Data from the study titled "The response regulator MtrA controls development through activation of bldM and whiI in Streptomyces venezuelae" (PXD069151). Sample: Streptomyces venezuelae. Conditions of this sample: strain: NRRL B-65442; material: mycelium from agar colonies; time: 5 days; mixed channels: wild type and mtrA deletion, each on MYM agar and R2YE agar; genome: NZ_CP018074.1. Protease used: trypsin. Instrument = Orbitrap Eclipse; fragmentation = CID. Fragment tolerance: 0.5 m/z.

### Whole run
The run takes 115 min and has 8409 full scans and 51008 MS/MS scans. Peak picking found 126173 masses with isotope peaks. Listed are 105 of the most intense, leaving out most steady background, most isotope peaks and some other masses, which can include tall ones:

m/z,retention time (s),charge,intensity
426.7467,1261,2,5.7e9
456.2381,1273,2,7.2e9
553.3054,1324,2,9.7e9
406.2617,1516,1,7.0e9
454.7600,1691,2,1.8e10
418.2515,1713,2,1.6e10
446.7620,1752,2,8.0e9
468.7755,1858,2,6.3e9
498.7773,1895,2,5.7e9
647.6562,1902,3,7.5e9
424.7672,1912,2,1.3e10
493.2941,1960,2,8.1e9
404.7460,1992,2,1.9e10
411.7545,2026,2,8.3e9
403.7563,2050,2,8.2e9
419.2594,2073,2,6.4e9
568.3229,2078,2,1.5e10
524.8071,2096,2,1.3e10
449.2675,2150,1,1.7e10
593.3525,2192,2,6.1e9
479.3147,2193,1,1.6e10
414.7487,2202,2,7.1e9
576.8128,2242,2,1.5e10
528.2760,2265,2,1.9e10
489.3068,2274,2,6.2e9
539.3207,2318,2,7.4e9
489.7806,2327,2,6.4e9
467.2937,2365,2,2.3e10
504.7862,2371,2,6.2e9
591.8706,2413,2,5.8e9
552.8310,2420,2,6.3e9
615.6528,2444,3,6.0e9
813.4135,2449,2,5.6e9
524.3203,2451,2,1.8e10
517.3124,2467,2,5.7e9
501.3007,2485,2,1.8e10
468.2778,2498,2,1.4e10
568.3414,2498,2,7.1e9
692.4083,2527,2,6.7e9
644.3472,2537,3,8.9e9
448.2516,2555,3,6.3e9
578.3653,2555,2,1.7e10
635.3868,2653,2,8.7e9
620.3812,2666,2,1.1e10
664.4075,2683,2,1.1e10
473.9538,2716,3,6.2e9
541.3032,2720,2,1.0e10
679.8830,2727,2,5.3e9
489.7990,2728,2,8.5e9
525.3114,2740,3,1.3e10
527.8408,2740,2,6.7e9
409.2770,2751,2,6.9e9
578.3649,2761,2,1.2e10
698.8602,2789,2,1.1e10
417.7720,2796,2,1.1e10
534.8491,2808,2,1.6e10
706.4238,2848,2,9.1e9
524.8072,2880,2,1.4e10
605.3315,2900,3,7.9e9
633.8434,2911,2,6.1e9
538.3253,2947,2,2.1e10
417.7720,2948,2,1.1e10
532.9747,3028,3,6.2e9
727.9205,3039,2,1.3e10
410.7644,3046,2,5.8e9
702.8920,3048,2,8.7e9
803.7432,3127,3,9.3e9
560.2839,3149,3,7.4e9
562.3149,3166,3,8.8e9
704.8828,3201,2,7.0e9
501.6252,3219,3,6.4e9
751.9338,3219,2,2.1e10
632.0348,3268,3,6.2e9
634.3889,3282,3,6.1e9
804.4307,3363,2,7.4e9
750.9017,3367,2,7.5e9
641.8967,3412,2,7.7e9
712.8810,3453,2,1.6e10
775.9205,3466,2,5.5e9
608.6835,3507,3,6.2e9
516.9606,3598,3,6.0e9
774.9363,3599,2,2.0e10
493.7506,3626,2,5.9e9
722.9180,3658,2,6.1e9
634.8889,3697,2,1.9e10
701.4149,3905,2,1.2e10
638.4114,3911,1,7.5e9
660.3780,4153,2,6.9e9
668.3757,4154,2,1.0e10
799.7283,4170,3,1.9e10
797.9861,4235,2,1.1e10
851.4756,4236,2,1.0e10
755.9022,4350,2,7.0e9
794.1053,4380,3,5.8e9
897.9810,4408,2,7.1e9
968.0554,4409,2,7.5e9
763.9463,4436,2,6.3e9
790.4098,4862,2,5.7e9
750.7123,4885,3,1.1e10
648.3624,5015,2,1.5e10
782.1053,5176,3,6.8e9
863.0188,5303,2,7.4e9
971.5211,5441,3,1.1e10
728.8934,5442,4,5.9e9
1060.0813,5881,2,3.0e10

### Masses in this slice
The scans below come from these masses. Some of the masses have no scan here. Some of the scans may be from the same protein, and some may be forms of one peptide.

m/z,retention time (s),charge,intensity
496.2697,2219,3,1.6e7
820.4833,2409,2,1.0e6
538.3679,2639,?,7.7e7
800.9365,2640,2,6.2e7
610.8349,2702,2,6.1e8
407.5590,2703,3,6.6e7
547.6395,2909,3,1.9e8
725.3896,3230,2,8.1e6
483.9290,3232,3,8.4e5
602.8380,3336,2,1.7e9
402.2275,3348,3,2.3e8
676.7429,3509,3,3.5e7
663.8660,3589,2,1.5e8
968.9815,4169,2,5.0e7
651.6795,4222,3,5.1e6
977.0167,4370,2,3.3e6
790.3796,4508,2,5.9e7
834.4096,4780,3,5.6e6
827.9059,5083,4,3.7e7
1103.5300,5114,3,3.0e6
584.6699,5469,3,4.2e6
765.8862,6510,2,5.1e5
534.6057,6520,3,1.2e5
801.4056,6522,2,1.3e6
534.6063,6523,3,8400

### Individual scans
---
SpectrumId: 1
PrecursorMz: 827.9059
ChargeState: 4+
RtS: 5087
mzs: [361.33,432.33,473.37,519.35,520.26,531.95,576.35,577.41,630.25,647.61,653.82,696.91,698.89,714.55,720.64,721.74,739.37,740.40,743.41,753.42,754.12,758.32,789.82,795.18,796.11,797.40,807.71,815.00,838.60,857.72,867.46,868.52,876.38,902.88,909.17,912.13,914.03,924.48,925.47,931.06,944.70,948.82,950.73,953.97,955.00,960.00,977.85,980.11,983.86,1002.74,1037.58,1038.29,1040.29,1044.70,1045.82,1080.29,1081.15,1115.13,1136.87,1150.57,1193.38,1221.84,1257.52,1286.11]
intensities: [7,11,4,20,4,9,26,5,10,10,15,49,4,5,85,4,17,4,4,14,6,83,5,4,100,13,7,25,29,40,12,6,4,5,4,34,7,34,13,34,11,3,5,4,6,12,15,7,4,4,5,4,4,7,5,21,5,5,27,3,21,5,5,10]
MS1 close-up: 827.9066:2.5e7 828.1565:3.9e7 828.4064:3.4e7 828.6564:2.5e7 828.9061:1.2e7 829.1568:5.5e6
Annotated peaks: 361.33: y3, 432.33: y4, 519.35: y5, 520.26: y5 iso1, 576.35: y6, 577.41: y6 iso1, 630.25: b8++, 739.37: y7, 740.40: y7 iso1, 754.12: y16++, 867.46: y9, 868.52: y9 iso1, 924.48: y10, 925.47: y10 iso1, 1037.58: y11, 1150.57: y12
Proposed peptide: [TMTpro]-N[Deamidated]HM[Oxidation]IVMPDADLDQAVDALIGAGYGSAGER at M+1
P(correct): 0.40
Other possibilities: [TMTpro]-NHMIVM[Oxidation]PDADLDQAVDALIGAGYGSAGER at M+2 [0.25]; [TMTpro]-NHM[Oxidation]IVMPDADLDQAVDALIGAGYGSAGER at M+2 [0.15]; [TMTpro]-NHMVVM[Oxidation]PDADLDQAVEALIGAGYGSAGER at M+2 [0.05]

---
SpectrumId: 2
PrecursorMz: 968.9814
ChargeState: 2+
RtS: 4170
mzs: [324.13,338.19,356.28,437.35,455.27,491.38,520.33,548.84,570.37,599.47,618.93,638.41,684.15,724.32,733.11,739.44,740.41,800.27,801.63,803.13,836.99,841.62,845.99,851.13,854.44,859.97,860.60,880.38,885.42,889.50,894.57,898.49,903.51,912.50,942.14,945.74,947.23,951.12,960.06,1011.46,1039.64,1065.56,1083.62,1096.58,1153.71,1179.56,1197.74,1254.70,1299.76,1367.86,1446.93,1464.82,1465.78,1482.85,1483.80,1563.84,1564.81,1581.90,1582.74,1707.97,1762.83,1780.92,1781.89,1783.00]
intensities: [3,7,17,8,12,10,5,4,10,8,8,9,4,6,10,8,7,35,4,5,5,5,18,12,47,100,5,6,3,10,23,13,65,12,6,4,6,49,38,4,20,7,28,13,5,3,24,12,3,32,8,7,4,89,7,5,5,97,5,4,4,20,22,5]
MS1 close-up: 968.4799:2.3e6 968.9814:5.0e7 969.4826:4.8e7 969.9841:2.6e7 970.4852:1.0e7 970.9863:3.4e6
Annotated peaks: 338.19: y3-H2O, 356.28: y3, 437.35: y4-H2O, 455.27: y4, 491.38: b2, 570.37: y5, 638.41: b3, 739.44: b4, 841.62: y8, 851.13: b14-H2O++, 854.44: b5, 859.97: b14++, 894.57: b15-H2O++, 898.49: y9, 903.51: b15++, 960.06: precursor-H2O++, 1011.46: a7, 1039.64: b7, 1065.56: y11-H2O, 1083.62: y11, 1096.58: b8, 1179.56: b9-H2O, 1197.74: b9, 1254.70: b10, 1299.76: y13, 1367.86: b11, 1464.82: b12-H2O, 1482.85: b12, 1483.80: b12 iso1, 1563.84: b13-H2O, 1581.90: b13, 1582.74: b13 iso1
Proposed peptide: [TMTpro]-GEFTDNAGTGIDVHSL
P(correct): 0.99

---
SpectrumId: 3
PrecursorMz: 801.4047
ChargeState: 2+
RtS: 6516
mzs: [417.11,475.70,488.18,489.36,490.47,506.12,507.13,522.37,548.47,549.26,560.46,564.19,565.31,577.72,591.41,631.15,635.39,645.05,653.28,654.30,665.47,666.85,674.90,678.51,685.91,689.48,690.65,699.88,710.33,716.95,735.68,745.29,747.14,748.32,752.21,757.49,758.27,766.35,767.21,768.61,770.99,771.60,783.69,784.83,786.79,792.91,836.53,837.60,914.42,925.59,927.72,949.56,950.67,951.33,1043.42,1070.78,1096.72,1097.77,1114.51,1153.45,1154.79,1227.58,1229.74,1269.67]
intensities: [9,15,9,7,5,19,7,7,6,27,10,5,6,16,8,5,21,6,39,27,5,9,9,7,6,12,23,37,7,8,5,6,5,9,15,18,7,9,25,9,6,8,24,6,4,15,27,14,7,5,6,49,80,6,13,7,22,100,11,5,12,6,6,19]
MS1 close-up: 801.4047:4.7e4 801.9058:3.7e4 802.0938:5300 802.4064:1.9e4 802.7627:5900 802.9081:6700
Annotated peaks: 488.18: y5-H2O, 489.36: b2, 506.12: y5, 507.13: y5 iso1, 560.46: b3, 653.28: y6, 689.48: b4, 748.32: y7-H2O, 766.35: y7, 836.53: b5, 837.60: b5 iso1, 949.56: b6, 1096.72: b7
Proposed peptide: [TMTpro]-ALAEFLFGDEDA
P(correct): 0.99

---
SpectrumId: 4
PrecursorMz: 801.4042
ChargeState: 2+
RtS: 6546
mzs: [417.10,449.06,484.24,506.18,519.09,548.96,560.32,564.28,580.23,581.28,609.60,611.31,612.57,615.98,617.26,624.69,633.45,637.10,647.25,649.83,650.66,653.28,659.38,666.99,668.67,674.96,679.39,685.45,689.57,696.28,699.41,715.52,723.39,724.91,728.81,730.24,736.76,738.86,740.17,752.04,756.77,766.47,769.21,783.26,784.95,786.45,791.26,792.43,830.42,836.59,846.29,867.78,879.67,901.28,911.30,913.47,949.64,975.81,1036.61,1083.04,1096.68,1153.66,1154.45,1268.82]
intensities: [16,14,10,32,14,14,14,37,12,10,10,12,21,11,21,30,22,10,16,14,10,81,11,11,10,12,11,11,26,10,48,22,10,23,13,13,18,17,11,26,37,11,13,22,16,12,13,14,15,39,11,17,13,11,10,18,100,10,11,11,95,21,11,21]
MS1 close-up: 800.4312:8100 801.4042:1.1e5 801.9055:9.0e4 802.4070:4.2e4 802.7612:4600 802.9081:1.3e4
The same precursor as scan 3. Shared peaks include that scan's b3, b4, b5, b6, b7, y5, y6 and y7.
Annotated peaks: 449.06: y4, 506.18: y5, 560.32: b3, 653.28: y6, 689.57: b4, 766.47: y7, 792.43: precursor-H2O++, 836.59: b5, 913.47: y8, 949.64: b6, 1096.68: b7, 1153.66: b8, 1268.82: b9
Proposed peptide: [TMTpro]-ALAEFLFGDEDA
P(correct): 0.99

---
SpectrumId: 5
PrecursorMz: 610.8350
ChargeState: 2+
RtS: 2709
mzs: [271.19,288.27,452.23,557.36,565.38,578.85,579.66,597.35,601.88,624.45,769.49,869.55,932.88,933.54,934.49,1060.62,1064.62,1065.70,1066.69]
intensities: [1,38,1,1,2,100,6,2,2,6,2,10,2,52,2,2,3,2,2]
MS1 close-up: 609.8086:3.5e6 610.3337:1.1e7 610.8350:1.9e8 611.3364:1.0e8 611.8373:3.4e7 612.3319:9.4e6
Annotated peaks: 271.19: y2-NH3, 288.27: y2, 601.88: precursor-H2O++, 624.45: b3, 933.54: b6, 934.49: b6 iso1
Proposed peptide: [TMTpro]-M[Oxidation]TAPPDLR
P(correct): 0.90

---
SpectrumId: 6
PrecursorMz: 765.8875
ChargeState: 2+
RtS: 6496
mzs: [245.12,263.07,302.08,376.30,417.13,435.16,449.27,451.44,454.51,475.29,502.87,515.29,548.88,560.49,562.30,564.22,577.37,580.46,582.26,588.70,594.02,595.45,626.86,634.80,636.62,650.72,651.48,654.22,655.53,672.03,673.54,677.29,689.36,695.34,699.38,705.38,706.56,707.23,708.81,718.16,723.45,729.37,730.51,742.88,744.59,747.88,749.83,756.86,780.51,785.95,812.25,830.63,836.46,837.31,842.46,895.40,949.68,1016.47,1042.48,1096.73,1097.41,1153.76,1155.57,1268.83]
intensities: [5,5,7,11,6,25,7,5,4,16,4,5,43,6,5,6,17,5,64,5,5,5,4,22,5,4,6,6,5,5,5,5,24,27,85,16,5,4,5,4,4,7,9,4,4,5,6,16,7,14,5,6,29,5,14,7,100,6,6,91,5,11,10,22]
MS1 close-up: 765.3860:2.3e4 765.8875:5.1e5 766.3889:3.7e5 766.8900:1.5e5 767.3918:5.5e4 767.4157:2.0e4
Against scan 4, the neutral mass is about 71.03 Da lighter. Recurring here: scan 4's b3, b4, b5, b6, b7, b8 and b9. Moved by the same mass: that scan's y5 to 435.16 (y4 here), y6 to 582.26 (y5 here), y7 to 695.34 (y6 here), y8 to 842.46 (y7 here).
Annotated peaks: 245.12: y2-H2O, 263.07: y2, 376.30: b1, 417.13: y4-H2O, 435.16: y4, 560.49: b3, 564.22: y5-H2O, 582.26: y5, 677.29: y6-H2O, 689.36: b4, 695.34: y6, 756.86: precursor-H2O++, 836.46: b5, 837.31: b5 iso1, 842.46: y7, 949.68: b6, 1042.48: y9, 1096.73: b7, 1153.76: b8, 1155.57: y10, 1268.83: b9
Proposed peptide: [TMTpro]-ALAEFLFGDED
P(correct): 0.99

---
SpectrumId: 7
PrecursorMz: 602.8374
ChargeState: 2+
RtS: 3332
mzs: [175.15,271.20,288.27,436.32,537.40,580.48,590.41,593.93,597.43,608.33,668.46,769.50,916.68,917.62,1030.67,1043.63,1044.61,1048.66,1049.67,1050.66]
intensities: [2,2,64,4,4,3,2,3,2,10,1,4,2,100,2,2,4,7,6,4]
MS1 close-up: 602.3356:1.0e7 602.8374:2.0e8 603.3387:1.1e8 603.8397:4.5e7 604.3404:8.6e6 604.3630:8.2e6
Relative to scan 5, the neutral mass is about 16.00 Da lighter. Recurring here: scan 5's y2. Moved by the same mass: that scan's b3 to 608.33, b6 to 917.62.
Annotated peaks: 175.15: y1, 271.20: y2-NH3, 288.27: y2, 436.32: b1, 537.40: b2, 590.41: b3-H2O, 593.93: precursor-H2O++, 597.43: y5, 608.33: b3, 668.46: y6, 769.50: y7, 917.62: b6, 1030.67: b7
Proposed peptide: [TMTpro]-MTAPPDLR
P(correct): 0.99

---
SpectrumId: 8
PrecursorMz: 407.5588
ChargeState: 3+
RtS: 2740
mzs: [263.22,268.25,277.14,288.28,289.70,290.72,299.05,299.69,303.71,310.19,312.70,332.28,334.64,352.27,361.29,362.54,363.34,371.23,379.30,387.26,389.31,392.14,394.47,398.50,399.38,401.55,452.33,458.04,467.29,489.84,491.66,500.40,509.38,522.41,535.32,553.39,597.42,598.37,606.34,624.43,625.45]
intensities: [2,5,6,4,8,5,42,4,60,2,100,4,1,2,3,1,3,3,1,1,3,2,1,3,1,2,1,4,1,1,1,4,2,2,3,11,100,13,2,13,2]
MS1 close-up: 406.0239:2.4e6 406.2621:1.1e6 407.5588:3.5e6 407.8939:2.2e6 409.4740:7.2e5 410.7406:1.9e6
Compared with scan 7, the neutral mass is about 15.99 Da heavier. The peaks in common include that scan's y2 and y5. Moved by the same mass: scan 7's b2 to 553.39, b3 to 624.43.
Annotated peaks: 288.28: y2, 299.05: y5++, 312.70: b3++, 361.29: b4++, 500.40: y4, 535.32: b2-H2O, 553.39: b2, 597.42: y5, 598.37: y5 iso1, 624.43: b3, 625.45: b3 iso1
Proposed peptide: [TMTpro]-M[Oxidation]TAPPDLR
P(correct): 0.98

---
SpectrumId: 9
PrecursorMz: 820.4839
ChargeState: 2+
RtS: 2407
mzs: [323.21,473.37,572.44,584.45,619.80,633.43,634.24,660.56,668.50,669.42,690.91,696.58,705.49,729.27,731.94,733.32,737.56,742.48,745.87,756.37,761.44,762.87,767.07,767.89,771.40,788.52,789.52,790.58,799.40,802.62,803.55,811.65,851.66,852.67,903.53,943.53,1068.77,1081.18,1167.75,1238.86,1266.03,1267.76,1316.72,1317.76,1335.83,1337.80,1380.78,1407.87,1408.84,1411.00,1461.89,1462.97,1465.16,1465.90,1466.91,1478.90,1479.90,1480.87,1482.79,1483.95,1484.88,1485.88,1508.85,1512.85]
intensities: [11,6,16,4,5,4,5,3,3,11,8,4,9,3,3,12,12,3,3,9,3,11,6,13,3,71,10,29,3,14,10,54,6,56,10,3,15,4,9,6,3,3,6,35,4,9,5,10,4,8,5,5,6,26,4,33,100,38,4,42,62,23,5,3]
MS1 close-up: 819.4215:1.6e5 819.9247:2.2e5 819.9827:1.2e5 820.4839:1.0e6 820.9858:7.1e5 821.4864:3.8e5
Annotated peaks: 473.37: y4, 572.44: y5, 584.45: b5++, 669.42: b7++, 737.56: b1, 771.40: y7-NH3, 788.52: y7, 789.52: y7 iso1, 811.65: precursor-H2O++, 852.67: b2, 903.53: y8, 1068.77: b4, 1167.75: b5, 1238.86: b6, 1337.80: b7, 1465.90: b8, 1466.91: b8 iso1
Proposed peptide: [TMTpro]-K[TMTpro]DSEVAVQR
P(correct): 0.99

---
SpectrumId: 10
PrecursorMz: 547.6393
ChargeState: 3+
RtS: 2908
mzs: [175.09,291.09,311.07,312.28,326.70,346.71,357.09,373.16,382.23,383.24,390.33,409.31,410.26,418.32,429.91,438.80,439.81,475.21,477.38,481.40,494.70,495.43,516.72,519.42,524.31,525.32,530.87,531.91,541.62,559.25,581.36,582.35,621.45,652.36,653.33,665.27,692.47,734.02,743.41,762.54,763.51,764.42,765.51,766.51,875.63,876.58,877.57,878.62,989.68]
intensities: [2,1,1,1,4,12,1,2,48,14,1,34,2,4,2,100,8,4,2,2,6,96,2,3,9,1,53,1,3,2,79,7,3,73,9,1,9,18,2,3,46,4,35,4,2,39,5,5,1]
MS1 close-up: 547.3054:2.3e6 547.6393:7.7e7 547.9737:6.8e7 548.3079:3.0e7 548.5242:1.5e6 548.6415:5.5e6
Annotated peaks: -
Proposed peptide: unknown

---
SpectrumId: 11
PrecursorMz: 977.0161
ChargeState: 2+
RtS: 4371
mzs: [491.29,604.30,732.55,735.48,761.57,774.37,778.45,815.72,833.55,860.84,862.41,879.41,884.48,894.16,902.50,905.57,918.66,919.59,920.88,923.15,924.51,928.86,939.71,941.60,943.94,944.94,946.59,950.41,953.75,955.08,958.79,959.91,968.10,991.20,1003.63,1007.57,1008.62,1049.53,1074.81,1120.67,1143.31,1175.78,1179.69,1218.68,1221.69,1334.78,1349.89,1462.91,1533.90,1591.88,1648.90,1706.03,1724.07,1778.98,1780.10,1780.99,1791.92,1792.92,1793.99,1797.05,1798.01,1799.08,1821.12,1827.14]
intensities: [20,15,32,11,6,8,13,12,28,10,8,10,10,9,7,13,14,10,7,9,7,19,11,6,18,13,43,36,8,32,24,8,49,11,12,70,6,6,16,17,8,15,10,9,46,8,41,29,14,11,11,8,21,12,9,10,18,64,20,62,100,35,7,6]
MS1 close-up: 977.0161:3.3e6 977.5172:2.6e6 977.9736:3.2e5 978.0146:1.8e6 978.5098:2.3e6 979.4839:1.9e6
Annotated peaks: 491.29: b2, 604.30: b3, 732.55: b4, 761.57: y6-NH3, 778.45: y6, 815.72: b5-H2O, 833.55: b5, 862.41: y7-NH3, 879.41: y7, 918.66: a6, 946.59: b6, 950.41: y8, 968.10: precursor-H2O++, 1003.63: b7, 1007.57: y9, 1008.62: y9 iso1, 1074.81: b8, 1120.67: y10, 1175.78: b9, 1221.69: y11, 1349.89: y12, 1462.91: y13, 1591.88: y14, 1778.98: b14, 1780.10: b14 iso1
Proposed peptide: [TMTpro]-GELQTIGATTLD[Dehydrated]EYR
P(correct): 0.30
Other possibilities: [TMTpro]-GELQTIGATT[Dehydrated]LDEYR [0.30]; [TMTpro]-GELQTIGATTLDE[Dehydrated]YR [0.25]
Positional isomers that this scan does not fully resolve.

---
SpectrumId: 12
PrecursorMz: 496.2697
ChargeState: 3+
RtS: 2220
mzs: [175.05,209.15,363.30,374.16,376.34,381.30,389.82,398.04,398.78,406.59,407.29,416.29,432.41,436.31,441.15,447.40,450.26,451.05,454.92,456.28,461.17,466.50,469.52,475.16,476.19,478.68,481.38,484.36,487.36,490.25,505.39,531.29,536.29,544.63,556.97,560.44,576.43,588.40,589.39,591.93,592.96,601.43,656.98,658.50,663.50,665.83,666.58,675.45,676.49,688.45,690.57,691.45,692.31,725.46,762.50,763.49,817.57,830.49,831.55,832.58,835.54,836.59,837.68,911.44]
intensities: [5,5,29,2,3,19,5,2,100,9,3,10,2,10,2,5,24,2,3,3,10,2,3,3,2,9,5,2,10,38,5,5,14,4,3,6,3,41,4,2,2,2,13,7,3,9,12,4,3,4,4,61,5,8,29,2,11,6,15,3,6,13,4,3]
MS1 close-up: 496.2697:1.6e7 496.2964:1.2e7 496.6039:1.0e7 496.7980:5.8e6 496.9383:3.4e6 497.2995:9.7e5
Annotated peaks: 363.30: y6++, 398.78: y7++, 416.29: y3, 450.26: b6++, 456.28: y8++, 478.68: b7++, 487.36: b2-H2O, 490.25: precursor-H2O+++, 505.39: b2, 531.29: y4, 536.29: b8++, 576.43: b3, 588.40: y5, 589.39: y5 iso1, 656.98: b10++, 663.50: a4, 691.45: b4, 692.31: b4 iso1, 725.46: y6, 762.50: b5, 763.49: b5 iso1, 911.44: y8
Proposed peptide: [TMTpro]-TVADAHGDLQR
P(correct): 0.85
Other possibilities: [TMTpro]-TVADAHGDIQR [0.15]
The I/L forms fit the peaks equally well.

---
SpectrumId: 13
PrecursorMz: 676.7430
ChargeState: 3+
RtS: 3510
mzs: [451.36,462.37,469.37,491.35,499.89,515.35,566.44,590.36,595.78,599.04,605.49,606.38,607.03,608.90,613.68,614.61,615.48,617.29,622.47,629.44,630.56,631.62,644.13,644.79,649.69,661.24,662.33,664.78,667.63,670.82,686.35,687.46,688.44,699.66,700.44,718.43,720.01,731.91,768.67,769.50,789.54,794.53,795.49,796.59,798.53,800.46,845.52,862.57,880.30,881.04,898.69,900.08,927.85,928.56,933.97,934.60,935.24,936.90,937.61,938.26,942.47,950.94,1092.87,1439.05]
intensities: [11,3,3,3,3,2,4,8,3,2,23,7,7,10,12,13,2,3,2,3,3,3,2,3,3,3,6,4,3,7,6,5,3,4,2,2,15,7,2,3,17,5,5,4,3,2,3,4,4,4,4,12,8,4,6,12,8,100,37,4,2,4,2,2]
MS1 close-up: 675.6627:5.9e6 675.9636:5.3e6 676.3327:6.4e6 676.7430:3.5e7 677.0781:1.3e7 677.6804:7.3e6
Annotated peaks: 451.36: y1, 491.35: b2, 566.44: y2, 590.36: b3, 607.03: y5++, 720.01: y7++, 769.50: y8++, 789.54: b9++, 1439.05: y7
Proposed peptide: [TMTpro]-GEVPETLK[TMTpro]DK[TMTpro]
P(correct): 0.99

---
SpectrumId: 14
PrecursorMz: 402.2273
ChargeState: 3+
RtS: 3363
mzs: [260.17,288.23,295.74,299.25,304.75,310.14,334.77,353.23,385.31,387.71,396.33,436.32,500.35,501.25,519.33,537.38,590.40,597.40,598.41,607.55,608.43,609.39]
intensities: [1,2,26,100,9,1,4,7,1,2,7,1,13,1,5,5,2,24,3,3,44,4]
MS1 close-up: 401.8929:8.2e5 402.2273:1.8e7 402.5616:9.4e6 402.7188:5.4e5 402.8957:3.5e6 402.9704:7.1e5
Same neutral mass as scan 7, at another charge. Recurring here: that scan's b1, b2, b3, y2 and y5.
Annotated peaks: 288.23: y2, 299.25: y5++, 304.75: b3++, 334.77: y6++, 353.23: b4++, 396.33: precursor-H2O+++, 436.32: b1, 500.35: y4, 501.25: y4 iso1, 519.33: b2-H2O, 537.38: b2, 590.40: b3-H2O, 597.40: y5, 598.41: y5 iso1, 608.43: b3, 609.39: b3 iso1
Proposed peptide: [TMTpro]-MTAPPDLR
P(correct): 0.99

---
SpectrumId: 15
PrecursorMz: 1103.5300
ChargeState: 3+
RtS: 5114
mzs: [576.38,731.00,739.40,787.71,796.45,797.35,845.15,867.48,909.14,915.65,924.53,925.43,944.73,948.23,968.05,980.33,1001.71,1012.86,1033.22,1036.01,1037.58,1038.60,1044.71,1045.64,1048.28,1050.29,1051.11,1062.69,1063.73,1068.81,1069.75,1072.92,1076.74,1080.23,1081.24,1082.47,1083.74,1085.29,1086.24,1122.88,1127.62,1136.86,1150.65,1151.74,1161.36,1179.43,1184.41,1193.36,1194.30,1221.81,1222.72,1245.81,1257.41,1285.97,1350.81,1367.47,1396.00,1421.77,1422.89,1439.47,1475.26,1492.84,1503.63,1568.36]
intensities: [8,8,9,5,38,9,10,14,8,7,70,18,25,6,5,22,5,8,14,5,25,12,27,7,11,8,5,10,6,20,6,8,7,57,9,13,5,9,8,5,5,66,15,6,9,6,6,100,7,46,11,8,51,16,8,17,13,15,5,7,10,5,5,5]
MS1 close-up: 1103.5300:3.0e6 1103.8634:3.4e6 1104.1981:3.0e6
Annotated peaks: 576.38: y6, 731.00: b10++, 739.40: y7, 787.71: b11++, 796.45: y8, 797.35: y8 iso1, 845.15: b12++, 867.48: y9, 909.14: b13++, 915.65: b5, 924.53: y10, 925.43: y10 iso1, 944.73: b14++, 1062.69: b6, 1063.73: b6 iso1, 1136.86: y12, 1193.36: b19++, 1221.81: b20++, 1257.41: b21++, 1285.97: b22++, 1367.47: b23++, 1396.00: b24++, 1421.77: y15, 1422.89: y15 iso1, 1439.47: b25++, 1492.84: y16
Proposed peptide: [TMTpro]-NHM[Oxidation]IVM[Oxidation]PDADLDQAVDALVGAGYGSAGER
P(correct): 0.98

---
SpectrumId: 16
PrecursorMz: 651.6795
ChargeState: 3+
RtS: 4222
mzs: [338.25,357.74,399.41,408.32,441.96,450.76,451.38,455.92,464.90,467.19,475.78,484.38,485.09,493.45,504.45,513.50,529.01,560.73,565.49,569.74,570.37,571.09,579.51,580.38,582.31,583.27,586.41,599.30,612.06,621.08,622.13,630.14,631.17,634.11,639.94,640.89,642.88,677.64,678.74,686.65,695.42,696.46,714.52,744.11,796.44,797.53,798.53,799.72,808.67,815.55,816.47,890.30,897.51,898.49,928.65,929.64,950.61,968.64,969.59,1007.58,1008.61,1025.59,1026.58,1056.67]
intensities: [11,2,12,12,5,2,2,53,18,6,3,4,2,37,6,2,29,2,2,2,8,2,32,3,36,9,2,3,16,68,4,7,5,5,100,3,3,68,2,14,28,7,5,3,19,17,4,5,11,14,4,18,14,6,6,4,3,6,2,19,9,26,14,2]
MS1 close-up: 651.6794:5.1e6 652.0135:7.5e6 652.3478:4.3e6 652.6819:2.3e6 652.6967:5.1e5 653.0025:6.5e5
Annotated peaks: 338.25: y2, 408.32: b5++, 464.90: b6++, 493.45: b7++, 513.50: y9++, 529.01: b8++, 579.51: b9++, 582.31: y4, 583.27: y4 iso1, 586.41: b3, 677.64: b11-H2O++, 686.65: b11++, 695.42: y5, 714.52: b4, 744.11: b12++, 796.44: y6, 808.67: b13++, 815.55: b5, 816.47: b5 iso1, 890.30: b14++, 897.51: y7, 898.49: y7 iso1, 928.65: b6, 929.64: b6 iso1, 1007.58: y9-H2O, 1008.61: y9-H2O iso1, 1025.59: y9, 1026.58: y9 iso1, 1056.67: b8
Proposed peptide: [TMTpro]-GE[Dehydrated]LQTIGATTLDEYR
P(correct): 0.85

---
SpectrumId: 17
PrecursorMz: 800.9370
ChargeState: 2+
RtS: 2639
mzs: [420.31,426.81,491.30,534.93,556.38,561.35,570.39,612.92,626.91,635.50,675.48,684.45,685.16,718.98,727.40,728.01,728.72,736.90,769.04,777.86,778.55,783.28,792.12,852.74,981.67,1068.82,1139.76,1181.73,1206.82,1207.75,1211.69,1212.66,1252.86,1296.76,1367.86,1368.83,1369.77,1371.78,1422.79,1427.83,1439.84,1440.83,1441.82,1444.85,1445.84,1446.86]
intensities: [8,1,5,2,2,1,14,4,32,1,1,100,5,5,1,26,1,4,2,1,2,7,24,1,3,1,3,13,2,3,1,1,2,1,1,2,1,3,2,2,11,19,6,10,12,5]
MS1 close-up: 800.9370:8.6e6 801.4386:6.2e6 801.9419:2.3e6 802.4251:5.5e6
Annotated peaks: 420.31: b1, 534.93: b4++, 570.39: b5++, 626.91: b6++, 684.45: b7++, 728.01: b8++, 792.12: precursor-H2O++, 981.67: b3, 1139.76: b5, 1181.73: y8, 1252.86: b6, 1367.86: b7
Proposed peptide: [TMTpro]-DK[TMTpro]ESAIDSQ
P(correct): 0.99

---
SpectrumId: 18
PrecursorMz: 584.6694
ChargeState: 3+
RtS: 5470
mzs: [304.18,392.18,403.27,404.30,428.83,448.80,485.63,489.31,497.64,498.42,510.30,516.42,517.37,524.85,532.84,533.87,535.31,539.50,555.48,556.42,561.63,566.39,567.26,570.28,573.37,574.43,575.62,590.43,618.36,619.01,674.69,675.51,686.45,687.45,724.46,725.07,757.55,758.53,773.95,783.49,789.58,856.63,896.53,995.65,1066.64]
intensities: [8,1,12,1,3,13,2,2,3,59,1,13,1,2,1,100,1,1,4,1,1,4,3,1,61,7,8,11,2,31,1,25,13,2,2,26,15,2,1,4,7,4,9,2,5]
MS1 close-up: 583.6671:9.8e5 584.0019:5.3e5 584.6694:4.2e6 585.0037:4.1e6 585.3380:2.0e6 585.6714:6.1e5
Annotated peaks: 304.18: y2, 403.27: y3, 404.30: y3 iso1, 428.83: y8++, 448.80: b5++, 489.31: b6-H2O++, 498.42: b6++, 516.42: y4, 517.37: y4 iso1, 533.87: b7++, 555.48: y5-H2O, 556.42: y5-H2O iso1, 573.37: y5, 574.43: y5 iso1, 590.43: b8++, 619.01: b9++, 675.51: b10++, 686.45: y6, 687.45: y6 iso1, 725.07: b11++, 757.55: y7, 758.53: y7 iso1, 783.49: b4, 789.58: b12++, 856.63: y8, 896.53: b5, 1066.64: b7
Proposed peptide: [TMTpro]-AYEDLVALGLVER
P(correct): 0.99

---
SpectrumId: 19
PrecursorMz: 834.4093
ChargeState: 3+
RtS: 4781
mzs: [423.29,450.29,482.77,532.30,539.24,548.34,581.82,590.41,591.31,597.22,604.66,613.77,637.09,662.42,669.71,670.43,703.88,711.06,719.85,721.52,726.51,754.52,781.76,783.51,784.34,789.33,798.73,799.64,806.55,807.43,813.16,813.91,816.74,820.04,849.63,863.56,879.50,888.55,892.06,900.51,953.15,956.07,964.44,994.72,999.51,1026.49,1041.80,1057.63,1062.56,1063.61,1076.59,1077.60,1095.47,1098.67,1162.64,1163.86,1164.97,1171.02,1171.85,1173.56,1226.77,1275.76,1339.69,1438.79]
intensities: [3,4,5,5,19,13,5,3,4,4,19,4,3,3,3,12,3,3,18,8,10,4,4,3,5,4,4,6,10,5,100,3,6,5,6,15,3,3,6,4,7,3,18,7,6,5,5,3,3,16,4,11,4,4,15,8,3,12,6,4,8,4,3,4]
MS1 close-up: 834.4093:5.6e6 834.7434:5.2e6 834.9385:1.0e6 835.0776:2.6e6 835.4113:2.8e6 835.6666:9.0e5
Annotated peaks: 450.29: y4, 581.82: y10++, 604.66: b3, 670.43: b10++, 719.85: b11++, 726.51: y6, 813.16: y14++, 820.04: b13++, 863.56: y7, 888.55: b14++, 953.15: b15++, 964.44: y8, 1041.80: y19++, 1063.61: y9, 1162.64: y10, 1339.69: b10, 1438.79: b11
Proposed peptide: [TMTpro]-DLAESGMTMVVVTHEM[Oxidation]GFAR
P(correct): 0.99

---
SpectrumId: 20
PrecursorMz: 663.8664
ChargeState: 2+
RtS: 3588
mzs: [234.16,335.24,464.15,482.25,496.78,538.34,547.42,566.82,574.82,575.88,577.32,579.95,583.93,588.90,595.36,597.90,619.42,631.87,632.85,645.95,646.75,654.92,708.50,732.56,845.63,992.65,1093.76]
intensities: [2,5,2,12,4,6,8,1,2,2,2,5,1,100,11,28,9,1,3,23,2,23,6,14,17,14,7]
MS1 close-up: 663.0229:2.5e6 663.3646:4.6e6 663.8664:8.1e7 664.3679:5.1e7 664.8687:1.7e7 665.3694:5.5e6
Annotated peaks: 234.16: y2, 335.24: y3, 482.25: y4, 577.32: y5-H2O, 595.36: y5, 619.42: b3, 654.92: precursor-H2O++, 708.50: y6, 732.56: b4, 845.63: b5, 992.65: b6, 1093.76: b7
Proposed peptide: [TMTpro]-NTVIIM[Oxidation]TTN
P(correct): 0.99

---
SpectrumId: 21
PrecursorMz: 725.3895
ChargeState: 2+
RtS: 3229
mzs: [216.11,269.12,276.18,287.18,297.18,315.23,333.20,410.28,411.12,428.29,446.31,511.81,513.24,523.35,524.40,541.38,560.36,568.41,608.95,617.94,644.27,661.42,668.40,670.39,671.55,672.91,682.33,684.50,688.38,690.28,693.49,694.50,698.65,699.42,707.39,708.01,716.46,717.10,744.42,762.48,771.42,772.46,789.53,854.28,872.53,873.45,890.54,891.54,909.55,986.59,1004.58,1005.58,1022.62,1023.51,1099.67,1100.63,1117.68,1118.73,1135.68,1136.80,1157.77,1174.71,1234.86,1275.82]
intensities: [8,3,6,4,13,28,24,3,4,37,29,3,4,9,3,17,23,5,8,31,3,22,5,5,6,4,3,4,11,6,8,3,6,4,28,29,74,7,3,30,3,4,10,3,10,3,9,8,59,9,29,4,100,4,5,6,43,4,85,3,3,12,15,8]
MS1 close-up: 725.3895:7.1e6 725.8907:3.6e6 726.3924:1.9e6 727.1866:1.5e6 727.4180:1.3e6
Annotated peaks: 216.11: b2, 276.18: y2, 287.18: a3, 297.18: b3-H2O, 315.23: b3, 333.20: y3, 410.28: b4-H2O, 428.29: b4, 446.31: y4, 511.81: y9++, 523.35: b5-H2O, 541.38: b5, 560.36: y5, 568.41: y10++, 608.95: y11-H2O++, 617.94: y11++, 661.42: y6, 668.40: y12++, 670.39: b6-H2O, 671.55: b6-NH3, 688.38: b6, 716.46: precursor-H2O++, 744.42: y7-H2O, 762.48: y7, 771.42: b7-H2O, 772.46: b7-NH3, 789.53: b7, 872.53: b8-H2O, 890.54: b8, 909.55: y8, 986.59: b9-H2O, 1004.58: b9, 1022.62: y9, 1023.51: y9 iso1, 1099.67: b10-H2O, 1100.63: b10-NH3, 1117.68: b10, 1135.68: y10, 1136.80: y10 iso1, 1157.77: b11-NH3, 1174.71: b11, 1234.86: y11, 1275.82: b12
Proposed peptide: NTVIIM[Oxidation]TTNLGTR
P(correct): 0.99

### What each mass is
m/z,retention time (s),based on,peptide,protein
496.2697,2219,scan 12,[TMTpro]-TVADAHGDLQR,mmsA
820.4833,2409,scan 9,[TMTpro]-K[TMTpro]DSEVAVQR,ABC-type polar-amino-acid transporter (A0A5P2APE6)
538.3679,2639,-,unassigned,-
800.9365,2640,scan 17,[TMTpro]-DK[TMTpro]ESAIDSQ,NDP-hexose 4-ketoreductase (A0A5P2CJW6)
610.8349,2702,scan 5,[TMTpro]-M[Oxidation]TAPPDLR,NDP-hexose 4-ketoreductase (A0A5P2CJW6)
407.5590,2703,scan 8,[TMTpro]-M[Oxidation]TAPPDLR,NDP-hexose 4-ketoreductase (A0A5P2CJW6)
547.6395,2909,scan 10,unassigned,-
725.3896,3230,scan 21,NTVIIM[Oxidation]TTNLGTR,NDP-hexose 4-ketoreductase (A0A5P2CJW6)
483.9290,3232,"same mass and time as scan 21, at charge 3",NTVIIM[Oxidation]TTNLGTR,NDP-hexose 4-ketoreductase (A0A5P2CJW6)
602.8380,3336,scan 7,[TMTpro]-MTAPPDLR,NDP-hexose 4-ketoreductase (A0A5P2CJW6)
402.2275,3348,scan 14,[TMTpro]-MTAPPDLR,NDP-hexose 4-ketoreductase (A0A5P2CJW6)
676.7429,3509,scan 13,[TMTpro]-GEVPETLK[TMTpro]DK[TMTpro],NDP-hexose 4-ketoreductase (A0A5P2CJW6)
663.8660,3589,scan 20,[TMTpro]-NTVIIM[Oxidation]TTN,NDP-hexose 4-ketoreductase (A0A5P2CJW6)
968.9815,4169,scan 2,[TMTpro]-GEFTDNAGTGIDVHSL,mmsA
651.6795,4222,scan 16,[TMTpro]-GE[Dehydrated]LQTIGATTLDEYR,NDP-hexose 4-ketoreductase (A0A5P2CJW6)
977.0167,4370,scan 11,[TMTpro]-GELQTIGATTLD[Dehydrated]EYR (site uncertain),NDP-hexose 4-ketoreductase (A0A5P2CJW6)
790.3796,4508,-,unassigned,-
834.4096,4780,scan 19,[TMTpro]-DLAESGMTMVVVTHEM[Oxidation]GFAR,ABC-type polar-amino-acid transporter (A0A5P2APE6)
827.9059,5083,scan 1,[TMTpro]-N[Deamidated]HM[Oxidation]IVMPDADLDQAVDALIGAGYGSAGER at M+1 (only a guess),"mmsA, if the peptide is right"
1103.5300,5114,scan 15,[TMTpro]-NHM[Oxidation]IVM[Oxidation]PDADLDQAVDALVGAGYGSAGER,a variant or close relative of mmsA
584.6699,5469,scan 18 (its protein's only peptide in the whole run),[TMTpro]-AYEDLVALGLVER,GntR family transcriptional regulator (A0A5P2AJD5) (rests on one peptide)
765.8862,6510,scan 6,[TMTpro]-ALAEFLFGDED,NDP-hexose 4-ketoreductase (A0A5P2CJW6)
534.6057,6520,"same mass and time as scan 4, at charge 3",[TMTpro]-ALAEFLFGDEDA,NDP-hexose 4-ketoreductase (A0A5P2CJW6)
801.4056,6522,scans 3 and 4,[TMTpro]-ALAEFLFGDEDA,NDP-hexose 4-ketoreductase (A0A5P2CJW6)
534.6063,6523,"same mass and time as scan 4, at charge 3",[TMTpro]-ALAEFLFGDEDA,NDP-hexose 4-ketoreductase (A0A5P2CJW6)

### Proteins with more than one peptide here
- Scans 2, 12 and 15: 3 peptides of methylmalonate-semialdehyde dehydrogenase (CoA acylating) (mmsA, A0A5P2D1D2) or of its close relatives. Scan 1 may belong here too.
- Scans 3, 4, 5, 6, 7, 8, 11, 13, 14, 16, 17, 20 and 21: 8 peptides of NDP-hexose 4-ketoreductase (DEJ49_20595, A0A5P2CJW6). These scans cover residues 232-241, 311-325, 411-418, 430-438, 561-572 and 655-667 of its 842 residues.
- Scans 9 and 19: 2 peptides of ABC-type polar-amino-acid transporter (DEJ46_12745, A0A5P2APE6). These scans cover residues 81-89 and 194-213 of its 253 residues.